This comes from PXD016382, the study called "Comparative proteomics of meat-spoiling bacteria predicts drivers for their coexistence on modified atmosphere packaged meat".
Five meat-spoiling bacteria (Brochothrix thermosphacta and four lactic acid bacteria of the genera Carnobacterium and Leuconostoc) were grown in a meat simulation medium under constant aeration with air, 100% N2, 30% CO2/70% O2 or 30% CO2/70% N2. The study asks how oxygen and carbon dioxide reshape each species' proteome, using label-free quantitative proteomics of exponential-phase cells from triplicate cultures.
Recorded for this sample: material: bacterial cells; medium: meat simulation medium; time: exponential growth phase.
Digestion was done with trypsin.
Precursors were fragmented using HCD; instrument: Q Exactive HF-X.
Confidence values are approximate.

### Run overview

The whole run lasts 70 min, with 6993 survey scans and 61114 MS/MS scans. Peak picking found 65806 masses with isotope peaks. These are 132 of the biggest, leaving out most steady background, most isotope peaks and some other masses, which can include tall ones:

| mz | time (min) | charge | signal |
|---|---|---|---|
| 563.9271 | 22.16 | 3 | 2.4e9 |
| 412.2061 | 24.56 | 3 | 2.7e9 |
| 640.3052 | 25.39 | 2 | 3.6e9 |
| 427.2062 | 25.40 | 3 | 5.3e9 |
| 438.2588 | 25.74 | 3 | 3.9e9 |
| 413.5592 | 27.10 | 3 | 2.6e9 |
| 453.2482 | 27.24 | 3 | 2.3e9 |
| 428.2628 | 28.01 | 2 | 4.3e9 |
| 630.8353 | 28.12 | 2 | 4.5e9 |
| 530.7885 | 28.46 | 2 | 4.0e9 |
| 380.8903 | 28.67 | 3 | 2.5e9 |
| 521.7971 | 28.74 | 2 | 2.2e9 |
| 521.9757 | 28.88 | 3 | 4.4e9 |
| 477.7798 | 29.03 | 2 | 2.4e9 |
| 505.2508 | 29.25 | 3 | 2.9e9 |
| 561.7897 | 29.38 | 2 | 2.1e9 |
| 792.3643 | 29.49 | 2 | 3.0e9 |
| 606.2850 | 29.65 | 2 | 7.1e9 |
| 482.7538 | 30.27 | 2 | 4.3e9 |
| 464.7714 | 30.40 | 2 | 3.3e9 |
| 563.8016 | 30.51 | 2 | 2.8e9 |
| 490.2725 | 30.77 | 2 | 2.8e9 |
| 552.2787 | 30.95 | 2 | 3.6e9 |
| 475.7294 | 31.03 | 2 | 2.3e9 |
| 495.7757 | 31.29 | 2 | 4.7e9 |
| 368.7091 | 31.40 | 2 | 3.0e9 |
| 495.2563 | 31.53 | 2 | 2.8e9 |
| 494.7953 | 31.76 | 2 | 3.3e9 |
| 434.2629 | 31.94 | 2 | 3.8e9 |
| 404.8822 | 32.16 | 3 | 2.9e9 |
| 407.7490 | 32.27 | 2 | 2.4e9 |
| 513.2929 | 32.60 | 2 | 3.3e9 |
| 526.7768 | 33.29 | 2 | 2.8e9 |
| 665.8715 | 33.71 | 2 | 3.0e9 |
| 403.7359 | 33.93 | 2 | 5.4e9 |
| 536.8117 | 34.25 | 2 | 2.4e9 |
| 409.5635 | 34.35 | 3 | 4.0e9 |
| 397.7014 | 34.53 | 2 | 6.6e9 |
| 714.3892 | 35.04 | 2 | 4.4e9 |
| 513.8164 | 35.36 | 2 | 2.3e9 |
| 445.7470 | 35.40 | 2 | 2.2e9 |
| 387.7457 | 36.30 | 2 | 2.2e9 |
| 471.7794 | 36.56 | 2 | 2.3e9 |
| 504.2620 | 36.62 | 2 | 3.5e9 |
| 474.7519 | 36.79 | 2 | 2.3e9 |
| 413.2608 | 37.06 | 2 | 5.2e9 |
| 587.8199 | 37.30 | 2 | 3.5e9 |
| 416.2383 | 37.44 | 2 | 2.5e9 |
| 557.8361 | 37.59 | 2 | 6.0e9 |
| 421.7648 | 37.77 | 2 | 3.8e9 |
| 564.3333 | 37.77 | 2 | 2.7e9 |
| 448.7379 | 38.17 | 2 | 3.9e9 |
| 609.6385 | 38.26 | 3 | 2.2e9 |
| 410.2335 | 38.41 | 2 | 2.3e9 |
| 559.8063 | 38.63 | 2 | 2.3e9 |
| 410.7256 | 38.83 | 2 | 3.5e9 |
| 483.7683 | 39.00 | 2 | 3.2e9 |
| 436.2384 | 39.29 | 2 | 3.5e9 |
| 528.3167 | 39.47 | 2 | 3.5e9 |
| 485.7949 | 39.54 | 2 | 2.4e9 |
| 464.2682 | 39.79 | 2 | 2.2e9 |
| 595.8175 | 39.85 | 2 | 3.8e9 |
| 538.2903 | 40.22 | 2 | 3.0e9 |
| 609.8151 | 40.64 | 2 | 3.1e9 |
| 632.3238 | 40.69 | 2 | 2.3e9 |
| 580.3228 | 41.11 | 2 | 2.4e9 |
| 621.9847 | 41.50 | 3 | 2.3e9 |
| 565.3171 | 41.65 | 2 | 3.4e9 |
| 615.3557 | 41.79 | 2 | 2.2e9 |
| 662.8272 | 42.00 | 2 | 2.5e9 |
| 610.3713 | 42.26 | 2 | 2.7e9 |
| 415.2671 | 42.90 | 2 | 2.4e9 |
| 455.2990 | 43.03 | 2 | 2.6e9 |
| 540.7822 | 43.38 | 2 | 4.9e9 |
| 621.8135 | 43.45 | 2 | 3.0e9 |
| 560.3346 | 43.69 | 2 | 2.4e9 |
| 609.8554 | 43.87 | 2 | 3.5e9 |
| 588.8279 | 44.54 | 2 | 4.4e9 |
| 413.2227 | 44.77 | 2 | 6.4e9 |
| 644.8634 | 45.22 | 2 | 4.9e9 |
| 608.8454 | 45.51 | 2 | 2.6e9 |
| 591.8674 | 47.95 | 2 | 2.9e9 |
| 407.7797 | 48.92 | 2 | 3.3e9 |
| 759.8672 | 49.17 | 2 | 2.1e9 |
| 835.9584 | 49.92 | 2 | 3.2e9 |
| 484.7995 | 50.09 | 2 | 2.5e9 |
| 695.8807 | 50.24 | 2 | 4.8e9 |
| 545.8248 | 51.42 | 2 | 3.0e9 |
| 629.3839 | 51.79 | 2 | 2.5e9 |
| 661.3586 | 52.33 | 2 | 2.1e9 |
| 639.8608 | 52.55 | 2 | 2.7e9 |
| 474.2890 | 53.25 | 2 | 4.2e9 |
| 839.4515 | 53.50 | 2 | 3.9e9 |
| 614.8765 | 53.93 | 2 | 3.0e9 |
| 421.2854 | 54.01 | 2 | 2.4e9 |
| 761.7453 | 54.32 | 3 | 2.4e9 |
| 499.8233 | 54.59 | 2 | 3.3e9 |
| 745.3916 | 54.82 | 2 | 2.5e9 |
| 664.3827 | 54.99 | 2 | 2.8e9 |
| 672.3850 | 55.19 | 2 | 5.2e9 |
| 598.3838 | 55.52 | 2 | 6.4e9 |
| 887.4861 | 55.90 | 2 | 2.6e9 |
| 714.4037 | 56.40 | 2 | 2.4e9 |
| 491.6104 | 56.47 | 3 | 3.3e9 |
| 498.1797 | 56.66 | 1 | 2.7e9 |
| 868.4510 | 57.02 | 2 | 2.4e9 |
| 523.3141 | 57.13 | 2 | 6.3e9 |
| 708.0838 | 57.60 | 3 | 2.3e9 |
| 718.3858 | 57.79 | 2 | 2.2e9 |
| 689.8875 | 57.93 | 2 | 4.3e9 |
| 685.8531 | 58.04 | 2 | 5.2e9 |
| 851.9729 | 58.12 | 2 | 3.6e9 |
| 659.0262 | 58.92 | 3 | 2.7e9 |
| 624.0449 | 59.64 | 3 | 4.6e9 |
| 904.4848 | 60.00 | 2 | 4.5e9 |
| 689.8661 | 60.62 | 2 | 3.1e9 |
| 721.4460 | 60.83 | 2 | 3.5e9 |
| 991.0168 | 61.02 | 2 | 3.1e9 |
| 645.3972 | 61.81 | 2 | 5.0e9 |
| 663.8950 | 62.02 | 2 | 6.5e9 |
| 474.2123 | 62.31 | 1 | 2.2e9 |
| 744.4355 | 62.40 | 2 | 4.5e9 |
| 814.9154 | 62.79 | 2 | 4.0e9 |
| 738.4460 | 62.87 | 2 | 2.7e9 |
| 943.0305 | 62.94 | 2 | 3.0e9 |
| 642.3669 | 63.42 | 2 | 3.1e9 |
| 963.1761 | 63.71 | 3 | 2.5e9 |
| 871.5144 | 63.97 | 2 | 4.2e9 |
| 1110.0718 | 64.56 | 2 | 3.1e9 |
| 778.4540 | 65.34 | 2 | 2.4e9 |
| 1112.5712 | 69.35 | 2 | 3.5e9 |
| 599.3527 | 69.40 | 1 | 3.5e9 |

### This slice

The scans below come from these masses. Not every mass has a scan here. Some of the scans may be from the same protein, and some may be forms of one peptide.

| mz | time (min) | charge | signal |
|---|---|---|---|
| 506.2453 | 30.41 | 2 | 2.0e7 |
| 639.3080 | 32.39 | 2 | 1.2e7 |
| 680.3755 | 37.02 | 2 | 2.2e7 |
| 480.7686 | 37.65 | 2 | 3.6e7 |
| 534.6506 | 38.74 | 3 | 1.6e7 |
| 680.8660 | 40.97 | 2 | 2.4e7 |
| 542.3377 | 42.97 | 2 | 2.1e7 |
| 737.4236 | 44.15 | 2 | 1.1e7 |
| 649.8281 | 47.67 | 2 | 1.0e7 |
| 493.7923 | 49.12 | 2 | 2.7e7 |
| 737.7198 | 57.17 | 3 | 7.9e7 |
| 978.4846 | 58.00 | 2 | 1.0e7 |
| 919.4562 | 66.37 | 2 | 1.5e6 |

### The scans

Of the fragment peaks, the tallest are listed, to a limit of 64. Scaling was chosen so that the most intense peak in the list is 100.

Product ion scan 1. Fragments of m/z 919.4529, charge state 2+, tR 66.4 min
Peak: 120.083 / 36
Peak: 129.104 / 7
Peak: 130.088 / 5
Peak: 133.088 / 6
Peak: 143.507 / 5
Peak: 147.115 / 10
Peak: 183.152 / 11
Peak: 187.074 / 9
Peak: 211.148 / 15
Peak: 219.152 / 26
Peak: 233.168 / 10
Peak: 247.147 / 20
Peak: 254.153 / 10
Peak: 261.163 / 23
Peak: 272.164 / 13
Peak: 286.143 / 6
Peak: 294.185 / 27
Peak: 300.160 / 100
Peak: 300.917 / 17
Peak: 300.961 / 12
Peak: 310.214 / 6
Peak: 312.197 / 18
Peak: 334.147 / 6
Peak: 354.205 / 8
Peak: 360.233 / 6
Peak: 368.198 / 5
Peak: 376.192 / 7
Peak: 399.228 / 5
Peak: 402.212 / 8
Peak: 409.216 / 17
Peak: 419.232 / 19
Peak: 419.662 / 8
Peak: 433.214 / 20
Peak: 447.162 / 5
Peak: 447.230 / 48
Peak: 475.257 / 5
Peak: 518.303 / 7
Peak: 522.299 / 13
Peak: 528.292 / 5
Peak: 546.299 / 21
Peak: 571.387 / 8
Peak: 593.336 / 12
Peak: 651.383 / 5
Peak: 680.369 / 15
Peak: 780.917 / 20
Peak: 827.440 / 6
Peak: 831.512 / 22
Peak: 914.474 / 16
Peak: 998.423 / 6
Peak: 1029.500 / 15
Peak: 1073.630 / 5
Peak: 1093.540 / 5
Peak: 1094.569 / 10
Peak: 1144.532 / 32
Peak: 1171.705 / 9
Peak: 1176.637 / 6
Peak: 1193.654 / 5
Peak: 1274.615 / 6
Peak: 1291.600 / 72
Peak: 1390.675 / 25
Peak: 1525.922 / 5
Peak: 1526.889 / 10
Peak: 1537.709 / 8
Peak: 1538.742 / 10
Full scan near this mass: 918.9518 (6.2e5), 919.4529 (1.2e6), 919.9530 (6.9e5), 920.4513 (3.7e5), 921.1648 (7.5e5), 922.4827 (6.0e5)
Identified fragments:
| m/z | ion |
|---|---|
| 147.115 | y1 |
| 294.185 | y2 |
| 409.216 | y3 |
| 522.299 | y4 |
| 593.336 | y5 |
| 680.369 | y6 |
| 827.440 | y7 |
| 914.474 | y8 |
| 1029.500 | y9 |
| 1144.532 | y10 |
| 1291.600 | y11 |
| 1390.675 | y12 |
| 187.074 | b2 |
| 300.160 | b3 |
| 447.230 | b4 |
| 546.299 | b5 |
| 129.104 | y1-18 |
| 130.088 | y1-17 |
| 528.292 | b5-18 |
| 272.164 | a3 |
| 419.232 | a4 |
| 518.303 | a5 |
| 219.152 | int. FV-28 |
| 233.168 | int. IF-28 |
| 247.147 | int. FV |
| 261.163 | int. IF |
| 360.233 | int. IFV |
| 376.192 | int. DIF |
| 475.257 | int. DIFV |
| 120.083 | F immonium |
Proposed peptide: ADIFVFDDSFSALDFK at M+1
Estimated confidence: 99%
Lower-ranked matches: n/a
From: ABC transporter ATP-binding protein/permease (MX635_03195, A0AAW8R6V1)

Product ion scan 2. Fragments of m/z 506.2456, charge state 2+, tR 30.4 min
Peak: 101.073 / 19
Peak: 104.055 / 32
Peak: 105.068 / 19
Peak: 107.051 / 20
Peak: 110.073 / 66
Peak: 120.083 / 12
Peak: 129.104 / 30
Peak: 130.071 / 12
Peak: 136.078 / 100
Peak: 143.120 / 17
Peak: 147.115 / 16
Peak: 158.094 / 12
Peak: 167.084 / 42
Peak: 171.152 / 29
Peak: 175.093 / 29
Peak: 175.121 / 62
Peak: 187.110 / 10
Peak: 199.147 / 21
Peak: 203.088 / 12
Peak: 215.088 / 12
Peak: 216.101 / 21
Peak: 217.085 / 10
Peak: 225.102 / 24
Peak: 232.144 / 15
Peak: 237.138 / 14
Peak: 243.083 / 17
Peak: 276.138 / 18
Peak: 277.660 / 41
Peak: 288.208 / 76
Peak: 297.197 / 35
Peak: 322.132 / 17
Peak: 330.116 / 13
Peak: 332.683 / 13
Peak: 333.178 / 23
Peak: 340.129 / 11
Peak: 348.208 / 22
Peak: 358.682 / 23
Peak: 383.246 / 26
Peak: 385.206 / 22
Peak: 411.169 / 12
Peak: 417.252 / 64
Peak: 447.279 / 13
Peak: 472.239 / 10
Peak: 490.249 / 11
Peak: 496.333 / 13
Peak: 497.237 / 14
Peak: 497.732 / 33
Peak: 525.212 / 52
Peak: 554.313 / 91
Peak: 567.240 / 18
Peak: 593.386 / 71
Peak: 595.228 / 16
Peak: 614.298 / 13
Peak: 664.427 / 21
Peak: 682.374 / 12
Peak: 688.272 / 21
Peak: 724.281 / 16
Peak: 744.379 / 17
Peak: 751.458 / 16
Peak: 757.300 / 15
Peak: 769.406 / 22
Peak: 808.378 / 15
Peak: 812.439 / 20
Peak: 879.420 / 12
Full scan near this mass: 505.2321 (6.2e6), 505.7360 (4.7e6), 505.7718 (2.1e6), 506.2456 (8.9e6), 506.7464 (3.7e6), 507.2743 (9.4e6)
Identified fragments:
| m/z | ion |
|---|---|
| 175.121 | y1 |
| 288.208 | y2 |
| 417.252 | y3 |
| 554.313 | y4 |
| 277.660 | y4^2 |
| 682.374 | y5 |
| 769.406 | y6 |
| 385.206 | y6^2 |
| 243.083 | b2 |
| 330.116 | b3 |
| 724.281 | b6 |
| 158.094 | y1-17 |
| 332.683 | y5-18^2 |
| 333.178 | y5-17^2 |
| 215.088 | a2 |
| 497.237 | p-18^2 |
| 497.732 | p-17^2 |
| 216.101 | int. SQ |
| 101.073 | Q immonium |
| 104.055 | M immonium |
| 110.073 | H immonium |
Proposed peptide: [-17.0265]-QMSQHELR
Estimated confidence: 99%
Lower-ranked matches: n/a
From: ABC transporter ATP-binding protein/permease (MX635_03195, A0AAW8R6V1)

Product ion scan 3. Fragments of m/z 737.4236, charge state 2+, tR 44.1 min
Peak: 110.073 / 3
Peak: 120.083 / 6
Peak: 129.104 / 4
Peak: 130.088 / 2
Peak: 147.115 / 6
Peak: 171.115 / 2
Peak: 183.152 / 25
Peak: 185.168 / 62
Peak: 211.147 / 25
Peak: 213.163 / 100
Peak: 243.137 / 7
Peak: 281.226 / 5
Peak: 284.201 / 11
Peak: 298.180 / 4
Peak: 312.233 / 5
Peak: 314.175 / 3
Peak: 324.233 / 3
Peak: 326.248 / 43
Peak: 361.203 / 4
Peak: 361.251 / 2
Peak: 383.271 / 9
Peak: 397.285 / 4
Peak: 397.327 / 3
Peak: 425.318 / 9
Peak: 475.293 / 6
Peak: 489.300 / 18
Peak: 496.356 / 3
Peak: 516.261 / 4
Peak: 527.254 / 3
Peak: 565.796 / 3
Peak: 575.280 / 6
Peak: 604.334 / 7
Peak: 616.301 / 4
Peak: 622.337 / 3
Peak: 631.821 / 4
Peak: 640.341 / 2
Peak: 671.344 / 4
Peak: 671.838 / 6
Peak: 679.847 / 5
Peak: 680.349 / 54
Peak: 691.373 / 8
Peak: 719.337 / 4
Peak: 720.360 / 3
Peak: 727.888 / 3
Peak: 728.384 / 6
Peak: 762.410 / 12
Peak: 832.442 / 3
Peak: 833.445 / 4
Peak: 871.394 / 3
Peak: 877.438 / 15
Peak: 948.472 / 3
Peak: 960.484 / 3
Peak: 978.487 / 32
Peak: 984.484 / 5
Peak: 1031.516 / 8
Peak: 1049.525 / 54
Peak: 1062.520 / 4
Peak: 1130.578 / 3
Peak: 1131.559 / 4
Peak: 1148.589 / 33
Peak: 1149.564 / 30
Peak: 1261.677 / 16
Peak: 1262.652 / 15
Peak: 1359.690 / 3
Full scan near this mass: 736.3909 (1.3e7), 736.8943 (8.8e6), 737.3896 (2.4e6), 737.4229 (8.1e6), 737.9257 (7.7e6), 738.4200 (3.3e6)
Identified fragments:
| m/z | ion |
|---|---|
| 147.115 | y1 |
| 361.251 | y3 |
| 475.293 | y4 |
| 604.334 | y5 |
| 691.373 | y6 |
| 762.410 | y7 |
| 877.438 | y8 |
| 978.487 | y9 |
| 1049.525 | y10 |
| 1148.589 | y11 |
| 1261.677 | y12 |
| 213.163 | b2 |
| 326.248 | b3 |
| 425.318 | b4 |
| 496.356 | b5 |
| 129.104 | y1-18 |
| 130.088 | y1-17 |
| 960.484 | y9-18 |
| 1031.516 | y10-18 |
| 516.261 | y10-18^2 |
| 1130.578 | y11-18 |
| 1131.559 | y11-17 |
| 565.796 | y11-18^2 |
| 622.337 | y12-18^2 |
| 185.168 | a2 |
| 171.115 | int. VA |
| 284.201 | int. IVA |
| 312.233 | int. VIV |
| 383.271 | int. VIVA |
Proposed peptide: LVIVATDASENTIK
Estimated confidence: 99%
Lower-ranked matches: n/a
From: Ribosomal protein eL8/eL30/eS12/Gadd45 domain-containing protein (CKN69_09475, A0A2R8A0G6)

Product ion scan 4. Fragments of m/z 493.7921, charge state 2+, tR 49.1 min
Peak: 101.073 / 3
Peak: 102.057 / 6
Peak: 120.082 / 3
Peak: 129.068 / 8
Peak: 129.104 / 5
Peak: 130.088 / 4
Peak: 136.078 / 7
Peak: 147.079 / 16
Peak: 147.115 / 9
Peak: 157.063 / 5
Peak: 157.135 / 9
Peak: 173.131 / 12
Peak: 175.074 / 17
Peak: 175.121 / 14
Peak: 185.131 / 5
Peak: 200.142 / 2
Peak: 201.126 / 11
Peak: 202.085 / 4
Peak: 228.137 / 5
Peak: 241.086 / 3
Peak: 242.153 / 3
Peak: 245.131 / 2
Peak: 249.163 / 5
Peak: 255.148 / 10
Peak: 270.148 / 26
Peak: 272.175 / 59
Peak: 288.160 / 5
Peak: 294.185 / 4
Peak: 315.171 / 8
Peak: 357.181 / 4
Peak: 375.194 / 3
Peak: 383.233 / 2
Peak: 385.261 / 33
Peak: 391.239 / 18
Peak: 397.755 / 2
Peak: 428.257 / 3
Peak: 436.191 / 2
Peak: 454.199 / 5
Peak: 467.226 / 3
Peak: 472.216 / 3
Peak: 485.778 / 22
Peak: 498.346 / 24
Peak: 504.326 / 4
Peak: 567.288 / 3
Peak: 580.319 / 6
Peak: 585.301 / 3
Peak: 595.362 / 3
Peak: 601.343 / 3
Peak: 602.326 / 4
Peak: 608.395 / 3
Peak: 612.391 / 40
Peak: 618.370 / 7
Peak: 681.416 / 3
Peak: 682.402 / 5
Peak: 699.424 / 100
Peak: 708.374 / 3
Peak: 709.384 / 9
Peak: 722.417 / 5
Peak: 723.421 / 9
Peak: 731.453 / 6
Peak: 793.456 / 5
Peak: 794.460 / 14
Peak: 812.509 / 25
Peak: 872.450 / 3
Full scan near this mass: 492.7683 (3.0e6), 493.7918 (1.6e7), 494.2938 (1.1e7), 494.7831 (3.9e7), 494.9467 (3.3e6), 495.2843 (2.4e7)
Identified fragments:
| m/z | ion |
|---|---|
| 175.121 | y1 |
| 272.175 | y2 |
| 385.261 | y3 |
| 498.346 | y4 |
| 612.391 | y5 |
| 699.424 | y6 |
| 812.509 | y7 |
| 175.074 | b2 |
| 288.160 | b3 |
| 375.194 | b4 |
| 602.326 | b6 |
| 255.148 | y2-17 |
| 595.362 | y5-17 |
| 681.416 | y6-18 |
| 682.402 | y6-17 |
| 397.755 | y7-18^2 |
| 157.063 | b2-18 |
| 270.148 | b3-18 |
| 357.181 | b4-18 |
| 585.301 | b6-17 |
| 147.079 | a2 |
| 173.131 | int. SL-28 |
| 200.142 | int. NL-28 |
| 201.126 | int. SL |
| 202.085 | int. SN |
| 228.137 | int. NL |
| 315.171 | int. LSN |
| 428.257 | int. LSNL |
Proposed peptide: SSLSNLIPR
Estimated confidence: 99%
Lower-ranked matches: n/a
From: ABC transporter ATP-binding protein/permease (MX635_03195, A0AAW8R6V1)
Likely co-fragmented peptide: QEINLPFK [z=2] - y1 147.115, y2 294.185, y3 391.239, y4 504.326, y5 618.370, y6 731.453

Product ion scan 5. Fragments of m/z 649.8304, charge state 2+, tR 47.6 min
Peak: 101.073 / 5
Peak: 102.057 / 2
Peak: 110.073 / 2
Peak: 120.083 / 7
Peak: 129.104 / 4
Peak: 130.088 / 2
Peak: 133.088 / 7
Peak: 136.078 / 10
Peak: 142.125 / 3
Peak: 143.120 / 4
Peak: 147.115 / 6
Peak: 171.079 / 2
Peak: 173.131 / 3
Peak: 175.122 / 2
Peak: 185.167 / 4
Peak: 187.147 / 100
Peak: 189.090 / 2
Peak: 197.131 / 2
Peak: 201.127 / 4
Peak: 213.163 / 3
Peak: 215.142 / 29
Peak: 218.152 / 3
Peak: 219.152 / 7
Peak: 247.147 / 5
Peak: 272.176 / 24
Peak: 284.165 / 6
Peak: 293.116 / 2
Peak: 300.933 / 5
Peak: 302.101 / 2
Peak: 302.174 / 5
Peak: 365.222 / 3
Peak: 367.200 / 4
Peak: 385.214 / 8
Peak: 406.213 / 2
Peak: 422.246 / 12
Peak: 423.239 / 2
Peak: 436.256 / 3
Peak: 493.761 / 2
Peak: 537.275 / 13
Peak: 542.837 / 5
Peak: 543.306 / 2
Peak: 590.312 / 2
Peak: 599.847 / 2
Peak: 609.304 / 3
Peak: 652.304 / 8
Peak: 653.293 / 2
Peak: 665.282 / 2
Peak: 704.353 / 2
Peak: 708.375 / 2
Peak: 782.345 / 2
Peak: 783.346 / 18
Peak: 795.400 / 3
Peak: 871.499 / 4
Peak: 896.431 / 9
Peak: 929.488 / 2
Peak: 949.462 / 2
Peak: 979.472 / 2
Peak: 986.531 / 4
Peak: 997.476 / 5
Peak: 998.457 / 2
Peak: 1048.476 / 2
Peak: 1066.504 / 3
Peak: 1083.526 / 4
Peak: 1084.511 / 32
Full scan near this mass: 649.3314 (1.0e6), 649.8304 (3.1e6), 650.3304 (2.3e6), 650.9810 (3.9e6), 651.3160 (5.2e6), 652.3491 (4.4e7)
Identified fragments:
| m/z | ion |
|---|---|
| 147.115 | y1 |
| 218.152 | y2 |
| 365.222 | y3 |
| 422.246 | y4 |
| 537.275 | y5 |
| 652.304 | y6 |
| 783.346 | y7 |
| 896.431 | y8 |
| 997.476 | y9 |
| 1084.511 | y10 |
| 215.142 | b2 |
| 302.174 | b3 |
| 129.104 | y1-18 |
| 130.088 | y1-17 |
| 201.127 | y2-17 |
| 979.472 | y9-18 |
| 1066.504 | y10-18 |
| 197.131 | b2-18 |
| 284.165 | b3-18 |
| 385.214 | b4-18 |
| 187.147 | a2 |
| 171.079 | int. ST-18 |
| 189.090 | int. ST |
| 120.083 | F immonium |
Proposed peptide: TISTIMDN[+0.9840]GFAK
Estimated confidence: 99%
Lower-ranked matches: n/a
From: Ribosomal protein eL8/eL30/eS12/Gadd45 domain-containing protein (CKN69_09475, A0A2R8A0G6)

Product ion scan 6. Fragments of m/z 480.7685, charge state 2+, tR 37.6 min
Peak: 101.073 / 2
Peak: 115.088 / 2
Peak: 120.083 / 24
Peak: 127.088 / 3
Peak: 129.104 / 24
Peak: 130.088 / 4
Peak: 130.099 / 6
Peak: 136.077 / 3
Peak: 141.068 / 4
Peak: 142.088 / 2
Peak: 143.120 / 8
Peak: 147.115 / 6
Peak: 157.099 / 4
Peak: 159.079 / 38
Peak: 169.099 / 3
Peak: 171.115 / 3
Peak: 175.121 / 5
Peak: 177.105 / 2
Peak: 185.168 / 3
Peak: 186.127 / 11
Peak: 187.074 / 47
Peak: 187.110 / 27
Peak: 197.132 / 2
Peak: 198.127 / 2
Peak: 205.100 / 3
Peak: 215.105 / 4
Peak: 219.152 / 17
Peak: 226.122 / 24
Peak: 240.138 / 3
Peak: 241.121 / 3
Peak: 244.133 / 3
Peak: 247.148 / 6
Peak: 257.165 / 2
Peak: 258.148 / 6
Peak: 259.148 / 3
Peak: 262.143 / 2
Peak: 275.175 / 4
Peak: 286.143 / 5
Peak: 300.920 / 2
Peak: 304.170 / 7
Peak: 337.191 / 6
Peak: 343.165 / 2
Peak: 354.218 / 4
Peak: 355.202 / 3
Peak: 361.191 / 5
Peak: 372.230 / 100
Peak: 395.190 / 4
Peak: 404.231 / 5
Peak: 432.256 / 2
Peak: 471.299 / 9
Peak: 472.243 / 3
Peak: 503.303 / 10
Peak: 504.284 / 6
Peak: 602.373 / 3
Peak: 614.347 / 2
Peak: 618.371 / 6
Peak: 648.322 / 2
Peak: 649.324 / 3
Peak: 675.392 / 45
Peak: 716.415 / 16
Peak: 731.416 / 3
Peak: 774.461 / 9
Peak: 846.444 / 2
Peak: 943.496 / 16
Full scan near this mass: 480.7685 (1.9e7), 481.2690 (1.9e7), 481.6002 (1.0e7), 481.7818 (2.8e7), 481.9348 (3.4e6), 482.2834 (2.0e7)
Identified fragments:
| m/z | ion |
|---|---|
| 147.115 | y1 |
| 275.175 | y2 |
| 372.230 | y3 |
| 471.299 | y4 |
| 618.371 | y5 |
| 675.392 | y6 |
| 774.461 | y7 |
| 187.074 | b2 |
| 286.143 | b3 |
| 343.165 | b4 |
| 129.104 | y1-18 |
| 130.088 | y1-17 |
| 257.165 | y2-18 |
| 354.218 | y3-18 |
| 355.202 | y3-17 |
| 159.079 | a2 |
| 258.148 | a3 |
| 143.120 | int. AV-28 |
| 157.099 | int. VG |
| 171.115 | int. AV |
| 177.105 | int. GF-28 |
| 197.132 | int. VP |
| 198.127 | int. PQ-28 |
| 205.100 | int. GF |
| 219.152 | int. FV-28 |
| 226.122 | int. PQ |
| 247.148 | int. FV |
| 304.170 | int. VGF |
| 101.073 | Q immonium |
| 120.083 | F immonium |
Proposed peptide: DAVGFVPQK
Estimated confidence: 99%
Lower-ranked matches: n/a
From: ABC transporter ATP-binding protein/permease (MX635_03195, A0AAW8R6V1)
Likely co-fragmented peptide: DVVGKPDNLSIER [z=3] - y1 175.121, b2 215.105, y4 504.284, y6 731.416, y7 846.444, y8 943.496

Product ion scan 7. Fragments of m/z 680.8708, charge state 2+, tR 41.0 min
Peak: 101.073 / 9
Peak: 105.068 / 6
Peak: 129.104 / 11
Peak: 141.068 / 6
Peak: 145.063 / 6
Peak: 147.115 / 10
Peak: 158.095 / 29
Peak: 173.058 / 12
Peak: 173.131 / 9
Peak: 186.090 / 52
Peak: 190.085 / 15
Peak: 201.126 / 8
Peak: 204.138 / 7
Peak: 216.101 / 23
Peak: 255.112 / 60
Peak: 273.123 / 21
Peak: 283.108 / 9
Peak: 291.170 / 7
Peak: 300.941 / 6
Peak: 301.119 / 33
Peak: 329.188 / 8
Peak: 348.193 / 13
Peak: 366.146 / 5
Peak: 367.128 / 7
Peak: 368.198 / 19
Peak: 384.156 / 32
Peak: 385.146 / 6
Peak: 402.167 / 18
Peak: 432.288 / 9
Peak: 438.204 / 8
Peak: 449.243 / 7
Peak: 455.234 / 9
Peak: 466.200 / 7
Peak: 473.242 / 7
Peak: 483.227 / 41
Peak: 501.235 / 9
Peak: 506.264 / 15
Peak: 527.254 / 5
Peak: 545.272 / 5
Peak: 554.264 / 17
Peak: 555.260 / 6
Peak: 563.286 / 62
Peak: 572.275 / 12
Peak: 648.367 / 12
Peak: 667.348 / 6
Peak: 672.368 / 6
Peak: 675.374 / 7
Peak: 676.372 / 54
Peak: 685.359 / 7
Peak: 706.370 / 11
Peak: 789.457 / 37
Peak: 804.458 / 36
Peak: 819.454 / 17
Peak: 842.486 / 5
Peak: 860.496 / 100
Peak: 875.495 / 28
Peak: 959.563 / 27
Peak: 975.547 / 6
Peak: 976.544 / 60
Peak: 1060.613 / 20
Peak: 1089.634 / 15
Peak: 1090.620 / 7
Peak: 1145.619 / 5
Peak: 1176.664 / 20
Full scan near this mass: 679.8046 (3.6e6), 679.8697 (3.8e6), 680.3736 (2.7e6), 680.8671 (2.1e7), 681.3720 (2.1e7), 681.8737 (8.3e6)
Identified fragments:
| m/z | ion |
|---|---|
| 147.115 | y1 |
| 204.138 | y2 |
| 291.170 | y3 |
| 348.193 | y4 |
| 449.243 | y5 |
| 506.264 | y6 |
| 563.286 | y7 |
| 676.372 | y8 |
| 789.457 | y9 |
| 860.496 | y10 |
| 959.563 | y11 |
| 1060.613 | y12 |
| 173.058 | b2 |
| 301.119 | b3 |
| 402.167 | b4 |
| 501.235 | b5 |
| 572.275 | b6 |
| 685.359 | b7 |
| 129.104 | y1-18 |
| 545.272 | y7-18 |
| 842.486 | y10-18 |
| 283.108 | b3-18 |
| 384.156 | b4-18 |
| 483.227 | b5-18 |
| 554.264 | b6-18 |
| 667.348 | b7-18 |
| 145.063 | a2 |
| 273.123 | a3 |
| 473.242 | a5 |
| 158.095 | int. GQ-28 |
| 173.131 | int. TV-28 |
| 186.090 | int. GQ |
| 201.126 | int. TV |
| 216.101 | int. GGT |
| 329.188 | int. QTV |
| 101.073 | Q immonium |
Proposed peptide: N[+0.9840]GQTVAIIGGTGSGK
Estimated confidence: 99%
Lower-ranked matches: n/a
From: ABC transporter ATP-binding protein/permease (MX635_03195, A0AAW8R6V1)

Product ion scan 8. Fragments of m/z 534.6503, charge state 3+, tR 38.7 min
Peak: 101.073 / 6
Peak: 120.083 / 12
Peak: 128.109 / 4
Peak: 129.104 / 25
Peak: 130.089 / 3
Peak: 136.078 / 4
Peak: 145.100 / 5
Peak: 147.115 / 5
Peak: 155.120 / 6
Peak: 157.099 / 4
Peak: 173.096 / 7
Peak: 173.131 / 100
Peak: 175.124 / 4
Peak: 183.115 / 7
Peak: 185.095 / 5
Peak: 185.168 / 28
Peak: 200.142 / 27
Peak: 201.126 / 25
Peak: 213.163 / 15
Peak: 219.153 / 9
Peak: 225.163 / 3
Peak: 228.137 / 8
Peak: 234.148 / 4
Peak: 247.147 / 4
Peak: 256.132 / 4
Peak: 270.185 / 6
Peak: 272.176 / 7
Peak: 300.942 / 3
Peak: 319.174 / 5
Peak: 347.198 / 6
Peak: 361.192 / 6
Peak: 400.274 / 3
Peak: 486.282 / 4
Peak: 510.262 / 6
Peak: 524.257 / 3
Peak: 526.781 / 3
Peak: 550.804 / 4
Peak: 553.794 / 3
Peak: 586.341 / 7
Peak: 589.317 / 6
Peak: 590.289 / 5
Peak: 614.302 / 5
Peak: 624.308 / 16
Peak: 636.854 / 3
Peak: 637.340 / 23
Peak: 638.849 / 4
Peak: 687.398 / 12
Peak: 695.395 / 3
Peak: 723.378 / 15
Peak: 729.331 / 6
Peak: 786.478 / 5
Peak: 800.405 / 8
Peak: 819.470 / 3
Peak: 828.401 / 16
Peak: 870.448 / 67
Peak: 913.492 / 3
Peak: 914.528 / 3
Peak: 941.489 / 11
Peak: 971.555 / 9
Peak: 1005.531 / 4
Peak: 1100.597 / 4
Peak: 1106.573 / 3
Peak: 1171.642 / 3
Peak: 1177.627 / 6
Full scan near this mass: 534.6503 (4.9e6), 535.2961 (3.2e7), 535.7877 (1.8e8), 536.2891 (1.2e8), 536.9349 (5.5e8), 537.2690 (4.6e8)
Against scan 3, the neutral mass is about 128.10 Da heavier. The peaks in common include scan 3's b2 and y1. Shifted by that mass: scan 3's y6 to 819.470 (y7 here), y8 to 1005.531 (y9 here), y9 to 1106.573 (y10 here), y10 to 1177.627 (y11 here).
Identified fragments:
| m/z | ion |
|---|---|
| 147.115 | y1 |
| 819.470 | y7 |
| 1005.531 | y9 |
| 1106.573 | y10 |
| 553.794 | y10^2 |
| 1177.627 | y11 |
| 589.317 | y11^2 |
| 638.849 | y12^2 |
| 695.395 | y13^2 |
| 213.163 | b2 |
| 129.104 | y1-18 |
| 130.089 | y1-17 |
| 185.168 | a2 |
Proposed peptide: LVIVATDASENTIKK
Estimated confidence: 90%
Lower-ranked matches: n/a
From: Ribosomal protein eL8/eL30/eS12/Gadd45 domain-containing protein (CKN69_09475, A0A2R8A0G6)

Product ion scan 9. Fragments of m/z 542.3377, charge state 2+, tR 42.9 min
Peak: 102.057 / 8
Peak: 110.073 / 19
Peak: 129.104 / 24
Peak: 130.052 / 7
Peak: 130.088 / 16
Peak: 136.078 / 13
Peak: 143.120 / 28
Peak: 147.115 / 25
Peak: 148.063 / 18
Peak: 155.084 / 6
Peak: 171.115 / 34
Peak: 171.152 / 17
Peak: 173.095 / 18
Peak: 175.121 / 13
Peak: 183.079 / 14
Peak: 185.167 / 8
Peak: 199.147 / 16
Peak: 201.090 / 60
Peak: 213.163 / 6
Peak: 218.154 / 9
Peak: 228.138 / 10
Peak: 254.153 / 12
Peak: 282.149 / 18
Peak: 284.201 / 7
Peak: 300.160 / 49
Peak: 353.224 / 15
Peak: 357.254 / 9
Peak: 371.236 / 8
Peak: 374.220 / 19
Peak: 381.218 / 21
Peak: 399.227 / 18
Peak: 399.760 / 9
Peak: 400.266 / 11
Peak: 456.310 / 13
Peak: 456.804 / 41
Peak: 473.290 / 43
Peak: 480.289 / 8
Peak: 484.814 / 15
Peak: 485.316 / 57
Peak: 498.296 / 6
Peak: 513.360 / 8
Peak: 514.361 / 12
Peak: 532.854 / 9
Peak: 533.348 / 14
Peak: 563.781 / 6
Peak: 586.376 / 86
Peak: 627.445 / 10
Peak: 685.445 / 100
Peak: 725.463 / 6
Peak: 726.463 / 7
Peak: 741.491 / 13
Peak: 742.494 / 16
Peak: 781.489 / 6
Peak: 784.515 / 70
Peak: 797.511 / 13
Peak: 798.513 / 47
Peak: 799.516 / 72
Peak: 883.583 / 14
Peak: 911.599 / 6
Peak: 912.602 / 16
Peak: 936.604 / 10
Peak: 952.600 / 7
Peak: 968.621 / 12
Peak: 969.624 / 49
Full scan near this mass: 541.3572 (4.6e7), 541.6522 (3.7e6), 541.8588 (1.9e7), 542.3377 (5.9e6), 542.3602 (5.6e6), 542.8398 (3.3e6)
Identified fragments:
| m/z | ion |
|---|---|
| 175.121 | y1 |
| 374.220 | y3 |
| 473.290 | y4 |
| 586.376 | y5 |
| 685.445 | y6 |
| 784.515 | y7 |
| 883.583 | y8 |
| 201.090 | b2 |
| 300.160 | b3 |
| 399.227 | b4 |
| 498.296 | b5 |
| 781.489 | b8 |
| 183.079 | b2-18 |
| 282.149 | b3-18 |
| 381.218 | b4-18 |
| 480.289 | b5-18 |
| 102.057 | a1 |
| 173.095 | a2 |
| 371.236 | a4 |
| 171.152 | int. VV-28 |
| 185.167 | int. VI-28 |
| 199.147 | int. VV |
| 213.163 | int. VI |
Proposed peptide: EAVVVIVAQR
Estimated confidence: 99%
Lower-ranked matches: n/a
From: ABC transporter ATP-binding protein/permease (MX635_03195, A0AAW8R6V1)
Likely co-fragmented peptide: LGLGNIRPLK [z=2] - y1 147.115, b2 171.115, b3 284.201, y3 357.254, y4 513.360, y7 797.511

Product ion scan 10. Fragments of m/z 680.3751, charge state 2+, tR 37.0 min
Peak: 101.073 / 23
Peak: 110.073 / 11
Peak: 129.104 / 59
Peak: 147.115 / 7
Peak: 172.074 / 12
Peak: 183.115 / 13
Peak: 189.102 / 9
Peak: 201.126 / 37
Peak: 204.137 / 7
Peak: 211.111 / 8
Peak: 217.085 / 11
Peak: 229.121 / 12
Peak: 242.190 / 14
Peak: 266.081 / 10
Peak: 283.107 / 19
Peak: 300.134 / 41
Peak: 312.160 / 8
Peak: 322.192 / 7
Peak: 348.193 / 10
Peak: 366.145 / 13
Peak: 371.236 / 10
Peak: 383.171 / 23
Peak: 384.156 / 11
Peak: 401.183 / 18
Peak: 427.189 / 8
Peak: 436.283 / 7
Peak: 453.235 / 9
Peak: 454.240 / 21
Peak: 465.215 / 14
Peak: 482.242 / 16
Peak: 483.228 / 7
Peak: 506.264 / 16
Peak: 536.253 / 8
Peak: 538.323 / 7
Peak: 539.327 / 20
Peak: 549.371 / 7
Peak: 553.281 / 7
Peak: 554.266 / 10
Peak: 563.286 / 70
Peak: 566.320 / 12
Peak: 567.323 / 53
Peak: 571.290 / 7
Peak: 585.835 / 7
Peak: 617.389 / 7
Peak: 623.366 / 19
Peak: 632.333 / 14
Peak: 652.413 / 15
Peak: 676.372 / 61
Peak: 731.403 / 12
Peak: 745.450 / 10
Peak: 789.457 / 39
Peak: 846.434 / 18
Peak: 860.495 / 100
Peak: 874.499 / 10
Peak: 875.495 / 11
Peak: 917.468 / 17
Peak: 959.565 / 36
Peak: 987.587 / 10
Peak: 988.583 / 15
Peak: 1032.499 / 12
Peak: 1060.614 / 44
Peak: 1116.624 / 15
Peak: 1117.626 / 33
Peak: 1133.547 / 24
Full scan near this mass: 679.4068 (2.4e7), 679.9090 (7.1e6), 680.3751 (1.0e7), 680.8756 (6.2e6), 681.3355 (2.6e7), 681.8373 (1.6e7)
Against scan 7, this peptide measures about 0.99 Da lighter. Shared peaks include that scan's y4, y6, y7, y8, y9, y10, y11 and y12. Moved by the same mass: scan 7's b3 to 300.134, b4 to 401.183, b6 to 571.290.
Identified fragments:
| m/z | ion |
|---|---|
| 147.115 | y1 |
| 204.137 | y2 |
| 348.193 | y4 |
| 506.264 | y6 |
| 563.286 | y7 |
| 676.372 | y8 |
| 789.457 | y9 |
| 860.495 | y10 |
| 959.565 | y11 |
| 1060.614 | y12 |
| 172.074 | b2 |
| 300.134 | b3 |
| 401.183 | b4 |
| 571.290 | b6 |
| 129.104 | y1-18 |
| 585.835 | y13-18^2 |
| 283.107 | b3-17 |
| 383.171 | b4-18 |
| 384.156 | b4-17 |
| 482.242 | b5-18 |
| 483.228 | b5-17 |
| 553.281 | b6-18 |
| 554.266 | b6-17 |
| 183.115 | int. TV-18 |
| 201.126 | int. TV |
| 101.073 | Q immonium |
Proposed peptide: NGQTVAIIGGTGSGK
Estimated confidence: 99%
Lower-ranked matches: n/a
From: ABC transporter ATP-binding protein/permease (MX635_03195, A0AAW8R6V1)
Likely co-fragmented peptide: EVTDADVEENIK [z=2] - b2 229.121, y5 632.333, y6 731.403, y7 846.434, y8 917.468, y9 1032.499, y10 1133.547

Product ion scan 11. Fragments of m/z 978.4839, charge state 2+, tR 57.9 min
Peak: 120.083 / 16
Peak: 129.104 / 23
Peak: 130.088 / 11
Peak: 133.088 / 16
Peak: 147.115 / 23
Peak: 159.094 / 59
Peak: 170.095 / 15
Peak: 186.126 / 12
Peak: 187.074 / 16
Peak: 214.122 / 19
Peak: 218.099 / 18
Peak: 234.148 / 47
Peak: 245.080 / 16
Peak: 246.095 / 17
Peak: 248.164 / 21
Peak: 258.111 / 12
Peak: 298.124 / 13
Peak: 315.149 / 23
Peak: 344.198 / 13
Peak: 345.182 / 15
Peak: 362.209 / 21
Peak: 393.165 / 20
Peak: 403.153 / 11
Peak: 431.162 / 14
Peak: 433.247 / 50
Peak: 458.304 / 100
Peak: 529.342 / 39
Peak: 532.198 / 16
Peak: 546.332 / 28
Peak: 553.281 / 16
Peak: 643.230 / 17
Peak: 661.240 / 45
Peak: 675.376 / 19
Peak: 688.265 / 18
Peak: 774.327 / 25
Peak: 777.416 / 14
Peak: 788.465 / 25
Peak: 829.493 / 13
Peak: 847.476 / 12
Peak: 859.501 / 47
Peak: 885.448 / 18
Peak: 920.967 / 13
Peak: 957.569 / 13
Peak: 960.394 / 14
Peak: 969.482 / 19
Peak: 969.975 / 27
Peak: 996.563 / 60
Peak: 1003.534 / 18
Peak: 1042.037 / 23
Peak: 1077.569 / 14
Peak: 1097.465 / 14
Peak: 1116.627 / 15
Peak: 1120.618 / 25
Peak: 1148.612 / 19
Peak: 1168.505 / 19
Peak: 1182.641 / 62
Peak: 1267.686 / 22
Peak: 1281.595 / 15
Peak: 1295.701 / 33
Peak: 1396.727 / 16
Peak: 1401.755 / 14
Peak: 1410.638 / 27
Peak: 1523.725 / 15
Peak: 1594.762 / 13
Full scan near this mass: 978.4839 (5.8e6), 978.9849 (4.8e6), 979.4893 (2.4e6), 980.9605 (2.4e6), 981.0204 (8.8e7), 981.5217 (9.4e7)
Identified fragments:
| m/z | ion |
|---|---|
| 147.115 | y1 |
| 234.148 | y2 |
| 362.209 | y3 |
| 433.247 | y4 |
| 546.332 | y5 |
| 675.376 | y6 |
| 788.465 | y7 |
| 859.501 | y8 |
| 996.563 | y9 |
| 1182.641 | y10 |
| 777.416 | y13^2 |
| 885.448 | y15^2 |
| 920.967 | y16^2 |
| 187.074 | b2 |
| 403.153 | b4 |
| 532.198 | b5 |
| 661.240 | b6 |
| 774.327 | b7 |
| 1097.465 | b9 |
| 1168.505 | b10 |
| 1281.595 | b11 |
| 1410.638 | b12 |
| 1523.725 | b13 |
| 1594.762 | b14 |
| 129.104 | y1-18 |
| 130.088 | y1-17 |
| 344.198 | y3-18 |
| 345.182 | y3-17 |
| 643.230 | b6-18 |
| 969.482 | p-18^2 |
| 969.975 | p-17^2 |
| 245.080 | int. DE |
| 159.094 | W immonium |
Proposed peptide: DATDEEIWHALEIAQSK
Estimated confidence: 80%
Lower-ranked matches: DATDEELWHALEIAQSK [15%]
The sequence fits with Ile and with Leu.
From: ABC transporter ATP-binding protein/permease (MX635_03195, A0AAW8R6V1)

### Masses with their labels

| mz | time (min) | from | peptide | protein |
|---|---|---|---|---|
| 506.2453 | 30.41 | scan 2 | [-17.0265]-QMSQHELR | ABC transporter ATP-binding protein/permease (A0AAW8R6V1) |
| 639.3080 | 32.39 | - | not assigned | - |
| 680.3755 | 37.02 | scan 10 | NGQTVAIIGGTGSGK | ABC transporter ATP-binding protein/permease (A0AAW8R6V1) |
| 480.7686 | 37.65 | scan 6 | DAVGFVPQK | ABC transporter ATP-binding protein/permease (A0AAW8R6V1) |
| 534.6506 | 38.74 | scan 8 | LVIVATDASENTIKK | Ribosomal protein eL8/eL30/eS12/Gadd45 domain-containing protein (A0A2R8A0G6) |
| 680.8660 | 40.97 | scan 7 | N[+0.9840]GQTVAIIGGTGSGK | ABC transporter ATP-binding protein/permease (A0AAW8R6V1) |
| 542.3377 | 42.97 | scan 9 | EAVVVIVAQR | ABC transporter ATP-binding protein/permease (A0AAW8R6V1) |
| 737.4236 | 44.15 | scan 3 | LVIVATDASENTIK | Ribosomal protein eL8/eL30/eS12/Gadd45 domain-containing protein (A0A2R8A0G6) |
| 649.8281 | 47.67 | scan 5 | TISTIMDN[+0.9840]GFAK | Ribosomal protein eL8/eL30/eS12/Gadd45 domain-containing protein (A0A2R8A0G6) |
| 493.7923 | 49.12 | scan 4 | SSLSNLIPR | ABC transporter ATP-binding protein/permease (A0AAW8R6V1) |
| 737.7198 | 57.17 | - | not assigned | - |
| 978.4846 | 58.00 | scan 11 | DATDEEIWHALEIAQSK (I or L uncertain) | ABC transporter ATP-binding protein/permease (A0AAW8R6V1) |
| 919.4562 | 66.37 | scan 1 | ADIFVFDDSFSALDFK at M+1 | ABC transporter ATP-binding protein/permease (A0AAW8R6V1) |

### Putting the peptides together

- Scans 1, 2, 4, 6, 7, 9, 10 and 11: 7 peptides of ABC transporter ATP-binding protein/permease (MX635_03195, A0AAW8R6V1). These scans cover residues 357-380, 398-414, 432-448, 487-502 and 517-526 of its 573 residues.
- Scans 3, 5 and 8: 3 peptides of Ribosomal protein eL8/eL30/eS12/Gadd45 domain-containing protein (CKN69_09475, A0A2R8A0G6). These scans cover residues 39-53 and 83-94 of its 102 residues.